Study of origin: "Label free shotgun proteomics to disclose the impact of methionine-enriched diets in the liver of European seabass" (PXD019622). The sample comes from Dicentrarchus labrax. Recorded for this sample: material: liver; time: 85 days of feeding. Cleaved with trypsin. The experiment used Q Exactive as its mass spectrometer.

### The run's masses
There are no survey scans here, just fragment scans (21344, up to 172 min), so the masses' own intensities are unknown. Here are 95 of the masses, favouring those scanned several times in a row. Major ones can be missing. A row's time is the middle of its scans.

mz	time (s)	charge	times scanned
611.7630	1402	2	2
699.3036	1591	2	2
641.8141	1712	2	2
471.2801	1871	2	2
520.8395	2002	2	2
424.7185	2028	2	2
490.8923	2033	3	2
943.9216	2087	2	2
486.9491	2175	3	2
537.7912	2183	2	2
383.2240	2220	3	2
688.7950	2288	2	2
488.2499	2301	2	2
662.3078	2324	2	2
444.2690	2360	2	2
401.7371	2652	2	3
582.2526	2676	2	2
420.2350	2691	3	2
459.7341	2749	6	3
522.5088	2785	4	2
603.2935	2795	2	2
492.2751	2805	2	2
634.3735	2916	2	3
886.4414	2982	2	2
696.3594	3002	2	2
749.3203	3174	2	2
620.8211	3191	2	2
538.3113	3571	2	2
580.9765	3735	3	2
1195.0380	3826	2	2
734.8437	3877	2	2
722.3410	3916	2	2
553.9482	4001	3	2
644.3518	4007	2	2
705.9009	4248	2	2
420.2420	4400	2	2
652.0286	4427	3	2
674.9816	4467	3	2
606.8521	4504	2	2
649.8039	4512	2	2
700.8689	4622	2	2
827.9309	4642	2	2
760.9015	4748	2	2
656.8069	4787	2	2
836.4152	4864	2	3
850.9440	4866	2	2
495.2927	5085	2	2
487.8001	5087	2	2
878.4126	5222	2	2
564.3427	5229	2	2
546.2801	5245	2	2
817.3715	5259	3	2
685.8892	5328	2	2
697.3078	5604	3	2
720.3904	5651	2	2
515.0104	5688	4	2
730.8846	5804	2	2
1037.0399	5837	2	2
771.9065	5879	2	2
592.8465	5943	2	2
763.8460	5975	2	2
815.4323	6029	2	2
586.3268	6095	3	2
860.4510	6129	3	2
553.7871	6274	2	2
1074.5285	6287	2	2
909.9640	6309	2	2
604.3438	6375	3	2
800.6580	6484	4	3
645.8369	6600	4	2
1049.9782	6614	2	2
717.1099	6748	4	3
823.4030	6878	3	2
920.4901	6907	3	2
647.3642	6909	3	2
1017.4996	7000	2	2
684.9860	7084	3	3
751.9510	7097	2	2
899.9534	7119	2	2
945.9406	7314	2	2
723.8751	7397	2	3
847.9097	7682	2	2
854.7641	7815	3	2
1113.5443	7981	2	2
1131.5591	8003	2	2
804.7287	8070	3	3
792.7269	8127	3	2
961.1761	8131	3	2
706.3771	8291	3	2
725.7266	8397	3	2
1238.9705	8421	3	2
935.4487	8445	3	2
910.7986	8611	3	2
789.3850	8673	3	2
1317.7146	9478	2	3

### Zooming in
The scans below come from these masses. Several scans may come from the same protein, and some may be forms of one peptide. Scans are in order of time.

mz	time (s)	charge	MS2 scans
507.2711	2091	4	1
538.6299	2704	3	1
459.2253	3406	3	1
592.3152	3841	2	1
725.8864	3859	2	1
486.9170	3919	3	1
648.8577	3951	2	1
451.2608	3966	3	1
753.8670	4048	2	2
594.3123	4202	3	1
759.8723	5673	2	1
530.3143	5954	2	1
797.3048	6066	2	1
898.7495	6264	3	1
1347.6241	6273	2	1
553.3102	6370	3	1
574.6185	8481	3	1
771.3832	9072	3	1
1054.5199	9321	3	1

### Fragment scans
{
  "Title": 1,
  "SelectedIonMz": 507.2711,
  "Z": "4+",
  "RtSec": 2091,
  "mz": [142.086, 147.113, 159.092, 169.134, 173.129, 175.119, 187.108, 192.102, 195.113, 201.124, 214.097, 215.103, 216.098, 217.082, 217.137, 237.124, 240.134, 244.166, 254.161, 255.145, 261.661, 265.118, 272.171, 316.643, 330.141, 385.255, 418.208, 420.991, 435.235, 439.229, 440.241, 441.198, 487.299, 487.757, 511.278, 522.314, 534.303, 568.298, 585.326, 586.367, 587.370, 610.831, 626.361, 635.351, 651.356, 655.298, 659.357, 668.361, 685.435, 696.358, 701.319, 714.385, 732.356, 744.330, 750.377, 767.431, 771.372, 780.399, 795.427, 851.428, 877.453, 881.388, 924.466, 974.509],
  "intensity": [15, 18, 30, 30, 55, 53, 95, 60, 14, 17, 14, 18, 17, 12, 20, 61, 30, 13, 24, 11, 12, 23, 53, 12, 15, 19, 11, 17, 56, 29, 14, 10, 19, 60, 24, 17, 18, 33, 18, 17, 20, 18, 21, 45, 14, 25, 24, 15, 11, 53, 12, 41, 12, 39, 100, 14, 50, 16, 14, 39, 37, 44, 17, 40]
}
Proposed peptide: RPWAGQVEKPPEEHIPR, probability 99%
Protein: Galactose-1-phosphate uridylyltransferase (galt, A0A8P4GG93)
Peak annotations:
| m/z | ion |
|---|---|
| 175.119 | y1 |
| 272.171 | y2 |
| 385.255 | y3 |
| 522.314 | y4 |
| 261.661 | y4^2 |
| 651.356 | y5 |
| 780.399 | y6 |
| 877.453 | y7 |
| 439.229 | y7^2 |
| 974.509 | y8 |
| 487.757 | y8^2 |
| 254.161 | b2 |
| 440.241 | b3 |
| 511.278 | b4 |
| 568.298 | b5 |
| 696.358 | b6 |
| 795.427 | b7 |
| 924.466 | b8 |
| 255.145 | y2-NH3 |
| 668.361 | a6 |
| 767.431 | a7 |
| 159.092 | imm. W |

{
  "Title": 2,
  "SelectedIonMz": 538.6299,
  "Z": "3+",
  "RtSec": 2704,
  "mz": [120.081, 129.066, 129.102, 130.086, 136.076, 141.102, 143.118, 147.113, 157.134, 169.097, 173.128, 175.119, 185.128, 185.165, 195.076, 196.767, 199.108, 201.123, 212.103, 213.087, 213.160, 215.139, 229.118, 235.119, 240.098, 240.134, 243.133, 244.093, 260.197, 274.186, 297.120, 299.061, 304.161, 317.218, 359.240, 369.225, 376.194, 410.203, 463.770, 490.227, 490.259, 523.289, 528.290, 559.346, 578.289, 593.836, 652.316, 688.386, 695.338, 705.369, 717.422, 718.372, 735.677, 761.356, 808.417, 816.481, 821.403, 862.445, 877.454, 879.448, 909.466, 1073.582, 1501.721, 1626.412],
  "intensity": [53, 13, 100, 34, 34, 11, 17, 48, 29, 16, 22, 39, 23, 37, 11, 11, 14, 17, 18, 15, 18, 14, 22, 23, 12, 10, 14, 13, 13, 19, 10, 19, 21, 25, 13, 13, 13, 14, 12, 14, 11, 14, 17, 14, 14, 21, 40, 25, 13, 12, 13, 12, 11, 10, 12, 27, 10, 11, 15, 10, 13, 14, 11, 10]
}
Proposed peptide: QEAVIEQKEEIGLK, probability 99%
Protein: Starch-binding domain-containing protein 1 (stbd1, A0A8C4GWW7)
Peak annotations:
| m/z | ion |
|---|---|
| 147.113 | y1 |
| 260.197 | y2 |
| 317.218 | y3 |
| 559.346 | y5 |
| 688.386 | y6 |
| 816.481 | y7 |
| 1073.582 | y9 |
| 593.836 | y10^2 |
| 129.102 | y1-H2O |
| 130.086 | y1-NH3 |
| 463.770 | y8-H2O^2 |
| 528.290 | y9-H2O^2 |
| 240.098 | b2-H2O |
| 410.203 | b4-H2O |
| 523.289 | b5-H2O |
| 909.466 | b8-NH3 |

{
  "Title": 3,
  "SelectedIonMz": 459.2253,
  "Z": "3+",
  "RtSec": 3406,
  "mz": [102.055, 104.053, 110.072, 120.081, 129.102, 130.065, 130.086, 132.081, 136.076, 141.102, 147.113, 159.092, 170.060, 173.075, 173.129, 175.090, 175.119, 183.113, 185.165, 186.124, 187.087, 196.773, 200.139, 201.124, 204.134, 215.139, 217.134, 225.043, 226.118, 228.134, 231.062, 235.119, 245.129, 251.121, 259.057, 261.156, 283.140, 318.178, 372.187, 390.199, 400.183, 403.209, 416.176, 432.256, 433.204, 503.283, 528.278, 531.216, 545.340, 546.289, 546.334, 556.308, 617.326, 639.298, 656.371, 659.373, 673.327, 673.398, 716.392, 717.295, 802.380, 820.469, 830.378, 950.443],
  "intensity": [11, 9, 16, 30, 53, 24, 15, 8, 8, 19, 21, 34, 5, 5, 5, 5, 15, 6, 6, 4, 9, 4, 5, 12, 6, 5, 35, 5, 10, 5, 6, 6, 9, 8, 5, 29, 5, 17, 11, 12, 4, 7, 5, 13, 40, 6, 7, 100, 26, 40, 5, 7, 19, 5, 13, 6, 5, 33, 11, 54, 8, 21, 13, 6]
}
Proposed peptide: RDGSDWILN(deam)GNK, probability 99%
Protein: Long-chain specific acyl-CoA dehydrogenase, mitochondrial (acadl, A0A8C4IX49)
Peak annotations:
| m/z | ion |
|---|---|
| 147.113 | y1 |
| 261.156 | y2 |
| 318.178 | y3 |
| 433.204 | y4 |
| 546.289 | y5 |
| 659.373 | y6 |
| 531.216 | b5 |
| 717.295 | b6 |
| 830.378 | b7 |
| 129.102 | y1-H2O |
| 130.086 | y1-NH3 |
| 416.176 | y4-NH3 |
| 802.380 | a7 |
| 400.183 | int LN(deam)GN |
| 528.278 | int DWIL |
| 159.092 | imm. W |

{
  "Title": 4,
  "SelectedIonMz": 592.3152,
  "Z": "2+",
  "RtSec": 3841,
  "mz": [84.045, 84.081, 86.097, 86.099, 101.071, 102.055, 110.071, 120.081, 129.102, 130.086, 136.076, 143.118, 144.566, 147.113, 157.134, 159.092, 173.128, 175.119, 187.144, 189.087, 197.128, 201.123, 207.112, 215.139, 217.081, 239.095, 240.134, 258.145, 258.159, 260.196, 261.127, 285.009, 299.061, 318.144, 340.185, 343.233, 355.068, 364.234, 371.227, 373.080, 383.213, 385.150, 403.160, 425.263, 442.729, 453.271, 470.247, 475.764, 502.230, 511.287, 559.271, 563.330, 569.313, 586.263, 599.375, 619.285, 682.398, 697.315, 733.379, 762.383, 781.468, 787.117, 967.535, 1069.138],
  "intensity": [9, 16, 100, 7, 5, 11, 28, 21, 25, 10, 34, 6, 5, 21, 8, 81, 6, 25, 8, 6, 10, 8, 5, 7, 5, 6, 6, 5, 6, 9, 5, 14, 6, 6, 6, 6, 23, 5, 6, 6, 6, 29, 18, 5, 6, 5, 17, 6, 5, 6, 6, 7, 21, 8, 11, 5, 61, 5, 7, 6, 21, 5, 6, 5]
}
Proposed peptide: DTWVLVSAHR, probability 99%
Protein: Galactose-1-phosphate uridylyltransferase (galt, A0A8P4GG93)
Peak annotations:
| m/z | ion |
|---|---|
| 175.119 | y1 |
| 383.213 | y3 |
| 470.247 | y4 |
| 569.313 | y5 |
| 682.398 | y6 |
| 781.468 | y7 |
| 967.535 | y8 |
| 217.081 | b2 |
| 403.160 | b3 |
| 502.230 | b4 |
| 475.764 | y8-NH3^2 |
| 385.150 | b3-H2O |
| 189.087 | a2 |
| 240.134 | int VSA-H2O |
| 258.145 | int VSA |
| 371.227 | int LVSA |
| 86.097 | imm. L/I |
| 110.071 | imm. H |
| 159.092 | imm. W |

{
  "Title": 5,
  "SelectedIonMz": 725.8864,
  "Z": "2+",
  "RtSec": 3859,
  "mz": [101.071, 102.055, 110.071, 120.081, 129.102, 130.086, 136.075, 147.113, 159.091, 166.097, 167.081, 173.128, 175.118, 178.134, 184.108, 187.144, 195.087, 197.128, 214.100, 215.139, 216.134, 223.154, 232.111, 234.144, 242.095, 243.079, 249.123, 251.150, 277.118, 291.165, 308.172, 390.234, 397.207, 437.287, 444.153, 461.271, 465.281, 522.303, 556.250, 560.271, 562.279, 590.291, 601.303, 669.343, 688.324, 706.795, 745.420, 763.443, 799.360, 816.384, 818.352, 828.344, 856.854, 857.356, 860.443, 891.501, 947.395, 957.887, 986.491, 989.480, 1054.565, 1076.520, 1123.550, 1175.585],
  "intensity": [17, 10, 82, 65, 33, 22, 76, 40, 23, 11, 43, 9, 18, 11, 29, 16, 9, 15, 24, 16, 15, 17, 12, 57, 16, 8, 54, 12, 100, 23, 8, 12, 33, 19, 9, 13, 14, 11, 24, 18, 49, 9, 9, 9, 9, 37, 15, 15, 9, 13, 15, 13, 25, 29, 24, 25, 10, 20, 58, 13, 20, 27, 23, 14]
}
Proposed peptide: LTLHGLQQYYSK, probability 99%
Protein: RNA helicase (ddx39ab, A0A8C4NVU5)
Peak annotations:
| m/z | ion |
|---|---|
| 147.113 | y1 |
| 234.144 | y2 |
| 397.207 | y3 |
| 560.271 | y4 |
| 688.324 | y5 |
| 816.384 | y6 |
| 986.491 | y8 |
| 1123.550 | y9 |
| 562.279 | y9^2 |
| 669.343 | y11^2 |
| 215.139 | b2 |
| 465.281 | b4 |
| 522.303 | b5 |
| 763.443 | b7 |
| 891.501 | b8 |
| 1054.565 | b9 |
| 129.102 | y1-H2O |
| 130.086 | y1-NH3 |
| 216.134 | y2-H2O |
| 799.360 | y6-NH3 |
| 197.128 | b2-H2O |
| 187.144 | a2 |
| 437.287 | a4 |
| 195.087 | int HG |
| 223.154 | int LH-CO |
| 251.150 | int LH |
| 308.172 | int LHG |
| 101.071 | imm. Q |
| 110.071 | imm. H |
| 136.075 | imm. Y |

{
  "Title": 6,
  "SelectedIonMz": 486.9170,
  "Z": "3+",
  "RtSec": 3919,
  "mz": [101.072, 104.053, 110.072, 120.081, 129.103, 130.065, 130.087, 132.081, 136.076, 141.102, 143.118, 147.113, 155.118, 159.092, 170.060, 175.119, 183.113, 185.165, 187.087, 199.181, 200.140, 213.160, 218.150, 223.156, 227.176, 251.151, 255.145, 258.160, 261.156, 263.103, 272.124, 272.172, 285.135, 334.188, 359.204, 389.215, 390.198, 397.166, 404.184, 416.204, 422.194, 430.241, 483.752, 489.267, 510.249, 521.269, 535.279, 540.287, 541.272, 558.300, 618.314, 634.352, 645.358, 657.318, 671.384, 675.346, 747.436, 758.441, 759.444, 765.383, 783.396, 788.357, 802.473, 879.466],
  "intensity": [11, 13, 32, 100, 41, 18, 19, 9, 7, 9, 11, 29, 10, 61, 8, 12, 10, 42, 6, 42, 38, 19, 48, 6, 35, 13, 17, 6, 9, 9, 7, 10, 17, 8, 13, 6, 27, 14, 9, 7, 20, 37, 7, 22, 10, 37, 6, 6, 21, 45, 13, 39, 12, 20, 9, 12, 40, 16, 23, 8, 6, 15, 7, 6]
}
Proposed peptide: MQHLFMIQASPR, probability 99%
Protein: CDK5 regulatory subunit-associated protein 3 (CDK5RAP3, E6ZI22)
Peak annotations:
| m/z | ion |
|---|---|
| 175.119 | y1 |
| 272.172 | y2 |
| 359.204 | y3 |
| 430.241 | y4 |
| 558.300 | y5 |
| 671.384 | y6 |
| 397.166 | b3 |
| 510.249 | b4 |
| 657.318 | b5 |
| 788.357 | b6 |
| 255.145 | y2-NH3 |
| 540.287 | y5-H2O |
| 541.272 | y5-NH3 |
| 101.072 | imm. Q |
| 104.053 | imm. M |
| 110.072 | imm. H |
| 120.081 | imm. F |

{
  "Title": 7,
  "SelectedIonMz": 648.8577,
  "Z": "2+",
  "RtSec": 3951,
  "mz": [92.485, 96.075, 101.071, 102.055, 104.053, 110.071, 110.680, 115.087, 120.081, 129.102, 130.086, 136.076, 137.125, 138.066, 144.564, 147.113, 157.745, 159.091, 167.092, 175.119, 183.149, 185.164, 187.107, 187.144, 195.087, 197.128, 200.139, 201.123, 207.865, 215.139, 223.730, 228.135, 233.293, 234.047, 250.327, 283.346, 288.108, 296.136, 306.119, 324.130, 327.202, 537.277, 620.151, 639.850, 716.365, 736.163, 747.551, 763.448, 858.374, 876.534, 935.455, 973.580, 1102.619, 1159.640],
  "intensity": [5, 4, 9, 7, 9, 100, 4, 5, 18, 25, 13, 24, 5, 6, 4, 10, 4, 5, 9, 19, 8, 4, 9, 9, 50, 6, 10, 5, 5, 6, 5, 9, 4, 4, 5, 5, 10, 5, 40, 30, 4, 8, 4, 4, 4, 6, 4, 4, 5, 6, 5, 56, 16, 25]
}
Proposed peptide: HGEPLLLQYAR, probability 99%
Protein: Galactose-1-phosphate uridylyltransferase (galt, A0A8P4GG93)
Peak annotations:
| m/z | ion |
|---|---|
| 175.119 | y1 |
| 537.277 | y4 |
| 763.448 | y6 |
| 876.534 | y7 |
| 973.580 | y8 |
| 1102.619 | y9 |
| 1159.640 | y10 |
| 195.087 | b2 |
| 324.130 | b3 |
| 306.119 | b3-H2O |
| 167.092 | a2 |
| 296.136 | a3 |
| 639.850 | p-H2O^2 |
| 101.071 | imm. Q |
| 102.055 | imm. E |
| 110.071 | imm. H |
| 136.076 | imm. Y |

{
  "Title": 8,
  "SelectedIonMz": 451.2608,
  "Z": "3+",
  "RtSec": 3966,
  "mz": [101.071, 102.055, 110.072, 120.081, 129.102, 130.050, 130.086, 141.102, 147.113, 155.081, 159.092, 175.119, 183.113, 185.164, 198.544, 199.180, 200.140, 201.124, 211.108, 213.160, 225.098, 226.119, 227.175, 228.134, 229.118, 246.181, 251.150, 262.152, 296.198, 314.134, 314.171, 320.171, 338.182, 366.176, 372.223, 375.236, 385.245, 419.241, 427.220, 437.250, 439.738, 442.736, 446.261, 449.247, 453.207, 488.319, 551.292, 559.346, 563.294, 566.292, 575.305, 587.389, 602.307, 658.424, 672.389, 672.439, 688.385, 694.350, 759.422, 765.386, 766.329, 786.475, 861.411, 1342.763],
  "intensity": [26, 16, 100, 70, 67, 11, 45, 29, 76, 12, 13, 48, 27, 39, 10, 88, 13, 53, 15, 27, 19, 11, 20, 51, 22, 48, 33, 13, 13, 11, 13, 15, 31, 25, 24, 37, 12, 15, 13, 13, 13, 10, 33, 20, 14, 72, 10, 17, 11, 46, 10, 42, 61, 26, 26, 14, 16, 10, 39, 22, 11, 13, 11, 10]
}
Proposed peptide: HLSVEQAVLLSR, probability 99%
Protein: ATP synthase mitochondrial F1 complex assembly factor 2 (ATPAF2, E6ZGN3)
Peak annotations:
| m/z | ion |
|---|---|
| 175.119 | y1 |
| 262.152 | y2 |
| 375.236 | y3 |
| 488.319 | y4 |
| 587.389 | y5 |
| 658.424 | y6 |
| 786.475 | y7 |
| 251.150 | b2 |
| 338.182 | b3 |
| 437.250 | b4 |
| 566.292 | b5 |
| 694.350 | b6 |
| 765.386 | b7 |
| 320.171 | b3-H2O |
| 419.241 | b4-H2O |
| 101.071 | imm. Q |
| 102.055 | imm. E |
| 110.072 | imm. H |

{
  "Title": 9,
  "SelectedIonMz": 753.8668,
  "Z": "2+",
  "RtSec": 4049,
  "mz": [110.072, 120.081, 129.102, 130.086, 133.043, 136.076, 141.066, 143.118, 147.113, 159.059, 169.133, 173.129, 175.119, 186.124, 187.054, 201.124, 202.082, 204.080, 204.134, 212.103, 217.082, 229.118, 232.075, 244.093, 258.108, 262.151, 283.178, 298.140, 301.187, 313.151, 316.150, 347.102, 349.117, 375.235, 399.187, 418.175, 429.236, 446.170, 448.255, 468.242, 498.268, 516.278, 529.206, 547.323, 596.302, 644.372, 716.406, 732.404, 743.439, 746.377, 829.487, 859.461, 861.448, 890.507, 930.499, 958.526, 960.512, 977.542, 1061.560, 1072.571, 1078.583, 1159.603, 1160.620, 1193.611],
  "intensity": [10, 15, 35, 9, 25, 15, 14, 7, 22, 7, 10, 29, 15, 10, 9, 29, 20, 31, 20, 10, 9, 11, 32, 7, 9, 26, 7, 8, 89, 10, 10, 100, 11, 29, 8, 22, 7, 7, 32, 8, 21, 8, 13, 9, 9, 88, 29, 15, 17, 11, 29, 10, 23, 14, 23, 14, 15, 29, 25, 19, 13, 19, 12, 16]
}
Proposed peptide: C(cam)ADVTVEGQVFPGK, probability 99%
Protein: LRP chaperone MESD (A0A8C4DIJ3)
Peak annotations:
| m/z | ion |
|---|---|
| 147.113 | y1 |
| 204.134 | y2 |
| 301.187 | y3 |
| 448.255 | y4 |
| 547.323 | y5 |
| 732.404 | y7 |
| 861.448 | y8 |
| 960.512 | y9 |
| 1061.560 | y10 |
| 1160.620 | y11 |
| 232.075 | b2 |
| 347.102 | b3 |
| 446.170 | b4 |
| 129.102 | y1-H2O |
| 130.086 | y1-NH3 |
| 186.124 | y2-H2O |
| 283.178 | y3-H2O |
| 529.206 | b5-H2O |
| 133.043 | a1 |
| 204.080 | a2 |
| 418.175 | a4 |
| 298.140 | int DVT-H2O |
| 316.150 | int DVT |
| 429.236 | int VTVE |
| 120.081 | imm. F |

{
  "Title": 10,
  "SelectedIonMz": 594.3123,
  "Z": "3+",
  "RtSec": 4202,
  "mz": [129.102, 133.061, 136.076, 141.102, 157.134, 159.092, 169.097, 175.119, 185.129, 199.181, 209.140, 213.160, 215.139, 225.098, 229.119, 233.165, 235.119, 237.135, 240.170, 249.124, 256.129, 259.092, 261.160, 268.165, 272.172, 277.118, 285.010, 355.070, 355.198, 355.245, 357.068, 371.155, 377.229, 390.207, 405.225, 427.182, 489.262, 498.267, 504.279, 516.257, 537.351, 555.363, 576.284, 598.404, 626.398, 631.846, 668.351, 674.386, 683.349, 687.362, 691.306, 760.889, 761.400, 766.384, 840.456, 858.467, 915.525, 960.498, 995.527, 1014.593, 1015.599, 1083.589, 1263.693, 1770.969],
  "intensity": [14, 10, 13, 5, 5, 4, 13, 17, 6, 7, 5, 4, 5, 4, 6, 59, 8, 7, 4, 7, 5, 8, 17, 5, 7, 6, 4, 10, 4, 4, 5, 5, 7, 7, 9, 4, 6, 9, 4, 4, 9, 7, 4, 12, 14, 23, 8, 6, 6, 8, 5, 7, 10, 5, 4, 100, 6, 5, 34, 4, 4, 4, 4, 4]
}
Proposed peptide: LFEEPAVHPSAVISER, probability 99%
Protein: Translation initiation factor eIF2B subunit gamma (eif2b3, A0A8C4DVC8)
Peak annotations:
| m/z | ion |
|---|---|
| 175.119 | y1 |
| 504.279 | y4 |
| 674.386 | y6 |
| 858.467 | y8 |
| 995.527 | y9 |
| 498.267 | y9^2 |
| 631.846 | y12^2 |
| 760.889 | y14^2 |
| 261.160 | b2 |
| 390.207 | b3 |
| 840.456 | y8-H2O |
| 489.262 | y9-H2O^2 |
| 687.362 | y13-H2O^2 |
| 233.165 | a2 |
| 141.102 | int PA-CO |
| 169.097 | int PA |
| 209.140 | int VH-CO |
| 213.160 | int VI |
| 235.119 | int HP |
| 237.135 | int VH |
| 249.124 | int FE-CO |
| 256.129 | int PSA |
| 259.092 | int EE |
| 268.165 | int PAV |
| 277.118 | int FE |
| 355.198 | int PSAV |
| 405.225 | int PAVH |
| 427.182 | int EEPA |
Apparently also in the isolation window: RVVISAPSADAPM(ox)FVMGVNHEK, charge 4, m/z 593.55; its peaks: b3 355.245, b5 555.363, b6 626.398, y6 683.349

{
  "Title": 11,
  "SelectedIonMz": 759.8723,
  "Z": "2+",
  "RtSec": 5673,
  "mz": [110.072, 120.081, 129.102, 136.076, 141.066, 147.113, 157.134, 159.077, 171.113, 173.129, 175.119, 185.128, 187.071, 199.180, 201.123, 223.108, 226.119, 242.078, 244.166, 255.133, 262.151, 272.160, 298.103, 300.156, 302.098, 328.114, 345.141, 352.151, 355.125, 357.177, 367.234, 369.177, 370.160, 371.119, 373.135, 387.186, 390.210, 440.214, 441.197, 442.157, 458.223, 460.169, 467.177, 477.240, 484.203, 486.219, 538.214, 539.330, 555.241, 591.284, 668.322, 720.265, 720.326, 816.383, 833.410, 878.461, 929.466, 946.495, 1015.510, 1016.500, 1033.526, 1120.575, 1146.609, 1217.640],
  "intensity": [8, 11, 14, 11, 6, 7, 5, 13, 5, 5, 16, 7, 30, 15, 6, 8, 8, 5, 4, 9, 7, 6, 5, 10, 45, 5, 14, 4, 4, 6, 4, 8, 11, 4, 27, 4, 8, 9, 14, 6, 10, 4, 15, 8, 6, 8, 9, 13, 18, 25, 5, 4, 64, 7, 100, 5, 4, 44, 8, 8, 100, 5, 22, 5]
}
Proposed peptide: GEDALSILENSQSR, probability 99%
Protein: CDK5 regulatory subunit-associated protein 3 (CDK5RAP3, E6ZI22)
Peak annotations:
| m/z | ion |
|---|---|
| 175.119 | y1 |
| 262.151 | y2 |
| 390.210 | y3 |
| 477.240 | y4 |
| 591.284 | y5 |
| 720.326 | y6 |
| 833.410 | y7 |
| 946.495 | y8 |
| 1033.526 | y9 |
| 1146.609 | y10 |
| 1217.640 | y11 |
| 187.071 | b2 |
| 302.098 | b3 |
| 373.135 | b4 |
| 486.219 | b5 |
| 816.383 | y7-NH3 |
| 929.466 | y8-NH3 |
| 1015.510 | y9-H2O |
| 1016.500 | y9-NH3 |
| 355.125 | b4-H2O |
| 555.241 | b6-H2O |
| 668.322 | b7-H2O |
| 159.077 | a2 |
| 345.141 | a4 |
| 458.223 | a5 |
| 157.134 | int AL-CO |
| 173.129 | int LS-CO |
| 185.128 | int AL |
| 201.123 | int LS |
| 272.160 | int ALS |
| 300.156 | int DAL |
| 357.177 | int LEN |
| 387.186 | int DALS |

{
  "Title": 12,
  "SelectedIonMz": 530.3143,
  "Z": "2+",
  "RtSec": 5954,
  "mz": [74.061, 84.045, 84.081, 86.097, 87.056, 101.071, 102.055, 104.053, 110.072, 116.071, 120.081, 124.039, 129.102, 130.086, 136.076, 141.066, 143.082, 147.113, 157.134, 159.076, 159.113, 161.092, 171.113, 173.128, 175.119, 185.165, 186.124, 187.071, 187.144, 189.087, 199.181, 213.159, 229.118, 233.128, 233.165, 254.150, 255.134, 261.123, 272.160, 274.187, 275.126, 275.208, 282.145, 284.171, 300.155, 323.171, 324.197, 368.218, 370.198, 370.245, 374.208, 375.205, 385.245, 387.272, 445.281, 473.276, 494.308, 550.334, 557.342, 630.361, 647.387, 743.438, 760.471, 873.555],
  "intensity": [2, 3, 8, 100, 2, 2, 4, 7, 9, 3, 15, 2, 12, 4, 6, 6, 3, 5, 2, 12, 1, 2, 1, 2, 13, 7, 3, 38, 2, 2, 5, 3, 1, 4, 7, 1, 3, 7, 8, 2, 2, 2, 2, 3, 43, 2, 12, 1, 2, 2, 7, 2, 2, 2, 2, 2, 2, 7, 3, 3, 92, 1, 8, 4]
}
Proposed peptide: GELLPYLVR, probability 99%
Protein: Translation initiation factor eIF2B subunit gamma (eif2b3, A0A8C4DVC8)
Peak annotations:
| m/z | ion |
|---|---|
| 175.119 | y1 |
| 274.187 | y2 |
| 387.272 | y3 |
| 550.334 | y4 |
| 647.387 | y5 |
| 324.197 | y5^2 |
| 760.471 | y6 |
| 873.555 | y7 |
| 187.071 | b2 |
| 300.155 | b3 |
| 370.245 | y3-NH3 |
| 630.361 | y5-NH3 |
| 743.438 | y6-NH3 |
| 282.145 | b3-H2O |
| 159.076 | a2 |
| 272.160 | a3 |
| 185.165 | int LV-CO |
| 213.159 | int LV |
| 233.128 | int PY-CO |
| 261.123 | int PY |
| 374.208 | int LPY |
| 473.276 | int PYLV |
| 84.045 | imm. E-H2O |
| 86.097 | imm. L/I |
| 102.055 | imm. E |
| 136.076 | imm. Y |

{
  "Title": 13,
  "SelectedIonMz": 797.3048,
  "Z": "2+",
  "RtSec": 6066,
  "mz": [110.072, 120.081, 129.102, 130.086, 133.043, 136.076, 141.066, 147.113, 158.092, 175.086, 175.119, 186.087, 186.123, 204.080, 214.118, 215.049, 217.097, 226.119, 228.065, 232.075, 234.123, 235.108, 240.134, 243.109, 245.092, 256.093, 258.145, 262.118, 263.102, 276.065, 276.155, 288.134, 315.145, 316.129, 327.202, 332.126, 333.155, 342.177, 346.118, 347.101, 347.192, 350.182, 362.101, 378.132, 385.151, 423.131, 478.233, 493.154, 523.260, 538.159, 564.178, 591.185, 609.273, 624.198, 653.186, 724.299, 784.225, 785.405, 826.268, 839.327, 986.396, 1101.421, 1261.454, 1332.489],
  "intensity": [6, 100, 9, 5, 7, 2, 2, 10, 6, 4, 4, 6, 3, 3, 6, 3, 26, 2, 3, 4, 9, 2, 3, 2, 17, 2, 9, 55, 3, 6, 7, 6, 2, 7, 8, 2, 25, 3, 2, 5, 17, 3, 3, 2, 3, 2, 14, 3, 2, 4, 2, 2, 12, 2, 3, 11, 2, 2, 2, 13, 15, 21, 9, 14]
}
Proposed peptide: FNAC(cam)DFDDMMAEK, probability 99%
Protein: 60S ribosomal protein L10 (rpl10, A0A8C4I092)
Peak annotations:
| m/z | ion |
|---|---|
| 147.113 | y1 |
| 276.155 | y2 |
| 347.192 | y3 |
| 478.233 | y4 |
| 609.273 | y5 |
| 724.299 | y6 |
| 839.327 | y7 |
| 986.396 | y8 |
| 1101.421 | y9 |
| 1261.454 | y10 |
| 1332.489 | y11 |
| 262.118 | b2 |
| 333.155 | b3 |
| 129.102 | y1-H2O |
| 130.086 | y1-NH3 |
| 258.145 | y2-H2O |
| 245.092 | b2-NH3 |
| 315.145 | b3-H2O |
| 316.129 | b3-NH3 |
| 591.185 | b5-NH3 |
| 234.123 | a2 |
| 158.092 | int NA-CO |
| 186.087 | int NA |
| 204.080 | int AC(cam)-CO |
| 232.075 | int AC(cam) |
| 235.108 | int DF-CO |
| 263.102 | int DF |
| 276.065 | int C(cam)D |
| 332.126 | int MAE |
| 346.118 | int NAC(cam) |
| 347.101 | int AC(cam)D |
| 362.101 | int DDM |
| 378.132 | int DFD |
| 423.131 | int C(cam)DF |
| 493.154 | int DFDD |
| 538.159 | int C(cam)DFD |
| 120.081 | imm. F |
| 133.043 | imm. C(cam) |

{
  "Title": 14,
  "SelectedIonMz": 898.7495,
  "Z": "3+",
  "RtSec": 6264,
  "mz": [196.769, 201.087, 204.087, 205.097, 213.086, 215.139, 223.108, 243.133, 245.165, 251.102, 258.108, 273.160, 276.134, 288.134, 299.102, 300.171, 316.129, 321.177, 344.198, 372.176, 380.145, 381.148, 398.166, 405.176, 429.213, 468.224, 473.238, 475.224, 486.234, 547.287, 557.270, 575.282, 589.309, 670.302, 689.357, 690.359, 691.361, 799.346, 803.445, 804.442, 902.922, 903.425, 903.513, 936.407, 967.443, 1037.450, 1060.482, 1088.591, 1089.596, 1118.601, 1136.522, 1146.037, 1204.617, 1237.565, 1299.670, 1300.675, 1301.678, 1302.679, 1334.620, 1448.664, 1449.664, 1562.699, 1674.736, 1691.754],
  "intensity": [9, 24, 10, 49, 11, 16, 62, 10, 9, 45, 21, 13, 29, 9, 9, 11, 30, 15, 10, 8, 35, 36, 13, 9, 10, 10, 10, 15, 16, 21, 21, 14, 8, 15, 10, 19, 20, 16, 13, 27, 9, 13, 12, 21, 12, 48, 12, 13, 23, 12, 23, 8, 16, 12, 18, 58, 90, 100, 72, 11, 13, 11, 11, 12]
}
Proposed peptide: GFAEGLWEIENNPTVTHEGYESSK, probability 99%
Protein: PWWP domain-containing protein (LOC127357408, A0A8P4KNT8)
Peak annotations:
| m/z | ion |
|---|---|
| 321.177 | y3 |
| 670.302 | y6 |
| 799.346 | y7 |
| 936.407 | y8 |
| 1037.450 | y9 |
| 1136.522 | y10 |
| 1237.565 | y11 |
| 1334.620 | y12 |
| 1448.664 | y13 |
| 1562.699 | y14 |
| 1691.754 | y15 |
| 902.922 | y16^2 |
| 967.443 | y17^2 |
| 1060.482 | y18^2 |
| 205.097 | b2 |
| 276.134 | b3 |
| 405.176 | b4 |
| 575.282 | b6 |
| 1674.736 | y15-NH3 |
| 557.270 | b6-H2O |
| 547.287 | a6 |
| 258.108 | int AEG |
| 372.176 | int EIE |
| 380.145 | int YES |
| 429.213 | int LWE |
| 486.234 | int EGLW |
| 903.425 | y16^2 M+1 |
| 1449.664 | y13 M+1 |

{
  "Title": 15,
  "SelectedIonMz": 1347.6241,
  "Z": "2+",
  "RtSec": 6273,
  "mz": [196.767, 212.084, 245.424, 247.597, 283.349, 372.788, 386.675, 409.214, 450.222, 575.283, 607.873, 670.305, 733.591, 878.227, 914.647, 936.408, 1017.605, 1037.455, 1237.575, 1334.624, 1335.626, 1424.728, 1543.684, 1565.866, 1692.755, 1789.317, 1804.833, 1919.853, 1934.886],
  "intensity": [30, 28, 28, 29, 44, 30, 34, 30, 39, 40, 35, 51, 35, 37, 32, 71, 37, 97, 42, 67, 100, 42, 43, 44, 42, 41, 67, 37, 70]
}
Same neutral mass as scan 14, in a different charge state and at about the same time. Recurring here: scan 14's b6, y6, y8, y9, y11 and y12.
Proposed peptide: GFAEGLWEIENNPTVTHEGYESSK, probability 90%
Protein: PWWP domain-containing protein (LOC127357408, A0A8P4KNT8)
Peak annotations:
| m/z | ion |
|---|---|
| 450.222 | y4 |
| 670.305 | y6 |
| 936.408 | y8 |
| 1037.455 | y9 |
| 1237.575 | y11 |
| 1334.624 | y12 |
| 1804.833 | y16 |
| 575.283 | b6 |
| 1335.626 | y12 M+1 |

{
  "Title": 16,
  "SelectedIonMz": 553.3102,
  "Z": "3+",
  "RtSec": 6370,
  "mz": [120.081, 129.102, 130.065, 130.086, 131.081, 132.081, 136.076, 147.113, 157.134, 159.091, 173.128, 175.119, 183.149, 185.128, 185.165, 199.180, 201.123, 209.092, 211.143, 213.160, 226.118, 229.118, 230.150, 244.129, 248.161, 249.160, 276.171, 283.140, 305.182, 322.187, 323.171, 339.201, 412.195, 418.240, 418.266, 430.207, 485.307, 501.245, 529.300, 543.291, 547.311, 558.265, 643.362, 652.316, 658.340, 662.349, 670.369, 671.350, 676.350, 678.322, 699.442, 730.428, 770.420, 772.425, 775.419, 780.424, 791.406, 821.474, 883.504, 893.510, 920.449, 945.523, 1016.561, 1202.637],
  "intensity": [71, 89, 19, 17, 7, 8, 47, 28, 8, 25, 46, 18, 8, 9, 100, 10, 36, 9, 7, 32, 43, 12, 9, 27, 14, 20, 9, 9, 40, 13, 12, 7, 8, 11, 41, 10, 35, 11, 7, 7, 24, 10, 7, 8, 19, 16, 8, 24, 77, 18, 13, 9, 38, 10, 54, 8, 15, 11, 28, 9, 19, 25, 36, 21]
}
Proposed peptide: VIDKWAGLVEELGTK, probability 99%
Protein: Galactose-1-phosphate uridylyltransferase (galt, A0A8P4GG93)
Peak annotations:
| m/z | ion |
|---|---|
| 147.113 | y1 |
| 248.161 | y2 |
| 305.182 | y3 |
| 418.266 | y4 |
| 547.311 | y5 |
| 676.350 | y6 |
| 775.419 | y7 |
| 945.523 | y9 |
| 1016.561 | y10 |
| 1202.637 | y11 |
| 213.160 | b2 |
| 770.420 | b7 |
| 883.504 | b8 |
| 129.102 | y1-H2O |
| 130.086 | y1-NH3 |
| 230.150 | y2-H2O |
| 201.123 | y4-NH3^2 |
| 529.300 | y5-H2O |
| 658.340 | y6-H2O |
| 185.165 | a2 |
| 229.118 | int ID |
| 244.129 | int DK |
| 430.207 | int DKW |
| 501.245 | int DKWA |
| 543.291 | int IDKW |
| 159.091 | imm. W |

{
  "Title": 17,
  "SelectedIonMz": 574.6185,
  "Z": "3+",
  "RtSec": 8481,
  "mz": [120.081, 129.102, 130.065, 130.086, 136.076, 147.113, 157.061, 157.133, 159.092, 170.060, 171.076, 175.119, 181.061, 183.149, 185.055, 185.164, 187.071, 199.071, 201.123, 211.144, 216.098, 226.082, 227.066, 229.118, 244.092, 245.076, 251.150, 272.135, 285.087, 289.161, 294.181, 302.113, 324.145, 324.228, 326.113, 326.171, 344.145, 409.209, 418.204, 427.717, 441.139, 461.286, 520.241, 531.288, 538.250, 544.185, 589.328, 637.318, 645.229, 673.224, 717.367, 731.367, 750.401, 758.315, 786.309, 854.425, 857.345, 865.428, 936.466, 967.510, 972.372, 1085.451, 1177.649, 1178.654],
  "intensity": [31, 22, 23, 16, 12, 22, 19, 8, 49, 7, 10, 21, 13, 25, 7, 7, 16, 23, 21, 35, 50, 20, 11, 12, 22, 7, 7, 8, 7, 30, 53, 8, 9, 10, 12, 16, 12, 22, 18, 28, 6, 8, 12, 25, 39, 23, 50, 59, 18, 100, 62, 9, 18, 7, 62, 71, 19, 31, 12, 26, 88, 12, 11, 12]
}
Proposed peptide: NEWDPLLHWIENR, probability 99%
Protein: ATP synthase mitochondrial F1 complex assembly factor 2 (ATPAF2, E6ZGN3)
Peak annotations:
| m/z | ion |
|---|---|
| 175.119 | y1 |
| 289.161 | y2 |
| 418.204 | y3 |
| 531.288 | y4 |
| 717.367 | y5 |
| 854.425 | y6 |
| 427.717 | y6^2 |
| 967.510 | y7 |
| 1177.649 | y9 |
| 589.328 | y9^2 |
| 244.092 | b2 |
| 272.135 | y2-NH3 |
| 731.367 | y11-NH3^2 |
| 226.082 | b2-H2O |
| 227.066 | b2-NH3 |
| 216.098 | a2 |
| 324.228 | int PLL |
| 326.171 | int DPL |
| 461.286 | int PLLH |
| 159.092 | imm. W |
| 1178.654 | y9 M+1 |

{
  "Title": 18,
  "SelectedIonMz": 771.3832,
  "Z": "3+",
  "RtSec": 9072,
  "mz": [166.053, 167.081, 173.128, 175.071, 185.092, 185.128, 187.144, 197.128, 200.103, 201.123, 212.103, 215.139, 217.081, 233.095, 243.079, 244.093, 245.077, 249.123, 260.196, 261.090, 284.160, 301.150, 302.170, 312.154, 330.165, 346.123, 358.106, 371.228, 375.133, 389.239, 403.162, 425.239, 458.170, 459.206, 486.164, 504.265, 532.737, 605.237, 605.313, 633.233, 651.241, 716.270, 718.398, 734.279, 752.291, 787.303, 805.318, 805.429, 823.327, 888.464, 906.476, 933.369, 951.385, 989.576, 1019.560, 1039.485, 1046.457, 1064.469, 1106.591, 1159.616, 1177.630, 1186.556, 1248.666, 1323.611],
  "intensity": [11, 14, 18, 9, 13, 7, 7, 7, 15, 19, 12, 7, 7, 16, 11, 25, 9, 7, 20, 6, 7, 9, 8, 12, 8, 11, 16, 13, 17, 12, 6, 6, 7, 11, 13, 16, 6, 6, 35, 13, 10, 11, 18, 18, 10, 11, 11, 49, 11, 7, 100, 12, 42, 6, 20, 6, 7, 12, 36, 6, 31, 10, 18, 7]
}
Proposed peptide: EMDQFTAQIAASITSLTDELK, probability 99%
Protein: Starch-binding domain-containing protein 1 (stbd1, A0A8C4GWW7)
Peak annotations:
| m/z | ion |
|---|---|
| 260.196 | y2 |
| 389.239 | y3 |
| 504.265 | y4 |
| 605.313 | y5 |
| 718.398 | y6 |
| 805.429 | y7 |
| 906.476 | y8 |
| 1019.560 | y9 |
| 1106.591 | y10 |
| 1177.630 | y11 |
| 1248.666 | y12 |
| 261.090 | b2 |
| 651.241 | b5 |
| 752.291 | b6 |
| 823.327 | b7 |
| 951.385 | b8 |
| 1064.469 | b9 |
| 371.228 | y3-H2O |
| 888.464 | y8-H2O |
| 1159.616 | y11-H2O |
| 243.079 | b2-H2O |
| 358.106 | b3-H2O |
| 486.164 | b4-H2O |
| 633.233 | b5-H2O |
| 734.279 | b6-H2O |
| 805.318 | b7-H2O |
| 933.369 | b8-H2O |
| 1046.457 | b9-H2O |
| 233.095 | a2 |
| 173.128 | int SI-CO |
| 185.128 | int IA |
| 187.144 | int IT-CO |
| 197.128 | int IT-H2O |
| 200.103 | int AQ |
| 201.123 | int SI |
| 215.139 | int IT |
| 217.081 | int TD |
| 244.093 | int DQ |
| 245.077 | int DE |
| 249.123 | int FT |
| 284.160 | int SIT-H2O |
| 301.150 | int TAQ |
| 302.170 | int SIT |
| 312.154 | int LTD-H2O |
| 330.165 | int LTD |
| 346.123 | int TDE |
| 375.133 | int MDQ |
| 459.206 | int LTDE |

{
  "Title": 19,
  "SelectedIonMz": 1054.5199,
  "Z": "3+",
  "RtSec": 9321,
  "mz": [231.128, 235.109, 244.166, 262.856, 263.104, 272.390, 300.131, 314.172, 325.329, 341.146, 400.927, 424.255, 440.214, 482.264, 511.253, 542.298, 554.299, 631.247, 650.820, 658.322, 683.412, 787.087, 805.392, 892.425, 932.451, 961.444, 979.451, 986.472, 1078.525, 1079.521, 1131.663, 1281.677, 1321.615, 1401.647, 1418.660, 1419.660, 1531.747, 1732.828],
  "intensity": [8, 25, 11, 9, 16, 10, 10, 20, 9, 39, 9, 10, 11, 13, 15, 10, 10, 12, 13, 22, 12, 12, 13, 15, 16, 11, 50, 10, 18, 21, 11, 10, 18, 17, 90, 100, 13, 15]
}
Proposed peptide: DFQGNSVALAQSVLAELPDQVSSFFNSYK, probability 90%
Protein: Copine-3 (LOC127369597, A0A8C4HIB6)
Peak annotations:
| m/z | ion |
|---|---|
| 511.253 | y4 |
| 658.322 | y5 |
| 805.392 | y6 |
| 892.425 | y7 |
| 979.451 | y8 |
| 1078.525 | y9 |
| 1321.615 | y11 |
| 1418.660 | y12 |
| 1531.747 | y13 |
| 263.104 | b2 |
| 932.451 | b9 |
| 961.444 | y8-H2O |
| 1401.647 | y12-NH3 |
| 631.247 | b6-H2O |
| 235.109 | a2 |
| 300.131 | int QGN |
| 314.172 | int LAE |
| 341.146 | int PDQ |
| 440.214 | int PDQV |
| 1079.521 | y9 M+1 |
| 1419.660 | y12 M+1 |

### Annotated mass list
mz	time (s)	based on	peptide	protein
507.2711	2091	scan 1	RPWAGQVEKPPEEHIPR	galt
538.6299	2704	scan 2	QEAVIEQKEEIGLK	stbd1
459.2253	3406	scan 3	RDGSDWILN(deam)GNK	acadl
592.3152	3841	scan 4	DTWVLVSAHR	galt
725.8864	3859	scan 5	LTLHGLQQYYSK	ddx39ab
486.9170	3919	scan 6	MQHLFMIQASPR	CDK5RAP3
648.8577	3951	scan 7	HGEPLLLQYAR	galt
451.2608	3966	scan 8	HLSVEQAVLLSR	ATPAF2
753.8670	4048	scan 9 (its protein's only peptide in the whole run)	C(cam)ADVTVEGQVFPGK	LRP chaperone MESD (A0A8C4DIJ3) (rests on one peptide)
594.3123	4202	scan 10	LFEEPAVHPSAVISER	eif2b3
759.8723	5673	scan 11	GEDALSILENSQSR	CDK5RAP3
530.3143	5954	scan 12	GELLPYLVR	eif2b3
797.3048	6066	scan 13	FNAC(cam)DFDDMMAEK	rpl10
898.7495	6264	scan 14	GFAEGLWEIENNPTVTHEGYESSK	PWWP domain-containing protein (A0A8P4KNT8)
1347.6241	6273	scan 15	GFAEGLWEIENNPTVTHEGYESSK	PWWP domain-containing protein (A0A8P4KNT8)
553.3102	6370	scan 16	VIDKWAGLVEELGTK	galt
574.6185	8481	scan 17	NEWDPLLHWIENR	ATPAF2
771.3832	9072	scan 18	EMDQFTAQIAASITSLTDELK	stbd1
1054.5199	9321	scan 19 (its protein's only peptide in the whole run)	DFQGNSVALAQSVLAELPDQVSSFFNSYK	Copine-3 (A0A8C4HIB6) (rests on one peptide)

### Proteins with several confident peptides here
- Scans 1, 4, 7 and 16: 4 peptides of Galactose-1-phosphate uridylyltransferase (galt, A0A8P4GG93). These scans cover residues 23-32, 35-51, 134-148 and 197-207 of its 423 residues.
- Scans 2 and 18: 2 peptides of Starch-binding domain-containing protein 1 (stbd1, A0A8C4GWW7). These scans cover residues 492-505 and 879-899 of its 1136 residues.
- Scans 6 and 11: 2 peptides of CDK5 regulatory subunit-associated protein 3 (CDK5RAP3, E6ZI22). These scans cover residues 334-347 and 414-425 of its 503 residues.
- Scans 8 and 17: 2 peptides of ATP synthase mitochondrial F1 complex assembly factor 2 (ATPAF2, E6ZGN3). These scans cover residues 151-163 and 222-233 of its 284 residues.
- Scans 10 and 12: 2 peptides of Translation initiation factor eIF2B subunit gamma (eif2b3, A0A8C4DVC8). These scans cover residues 230-238 and 336-351 of its 454 residues.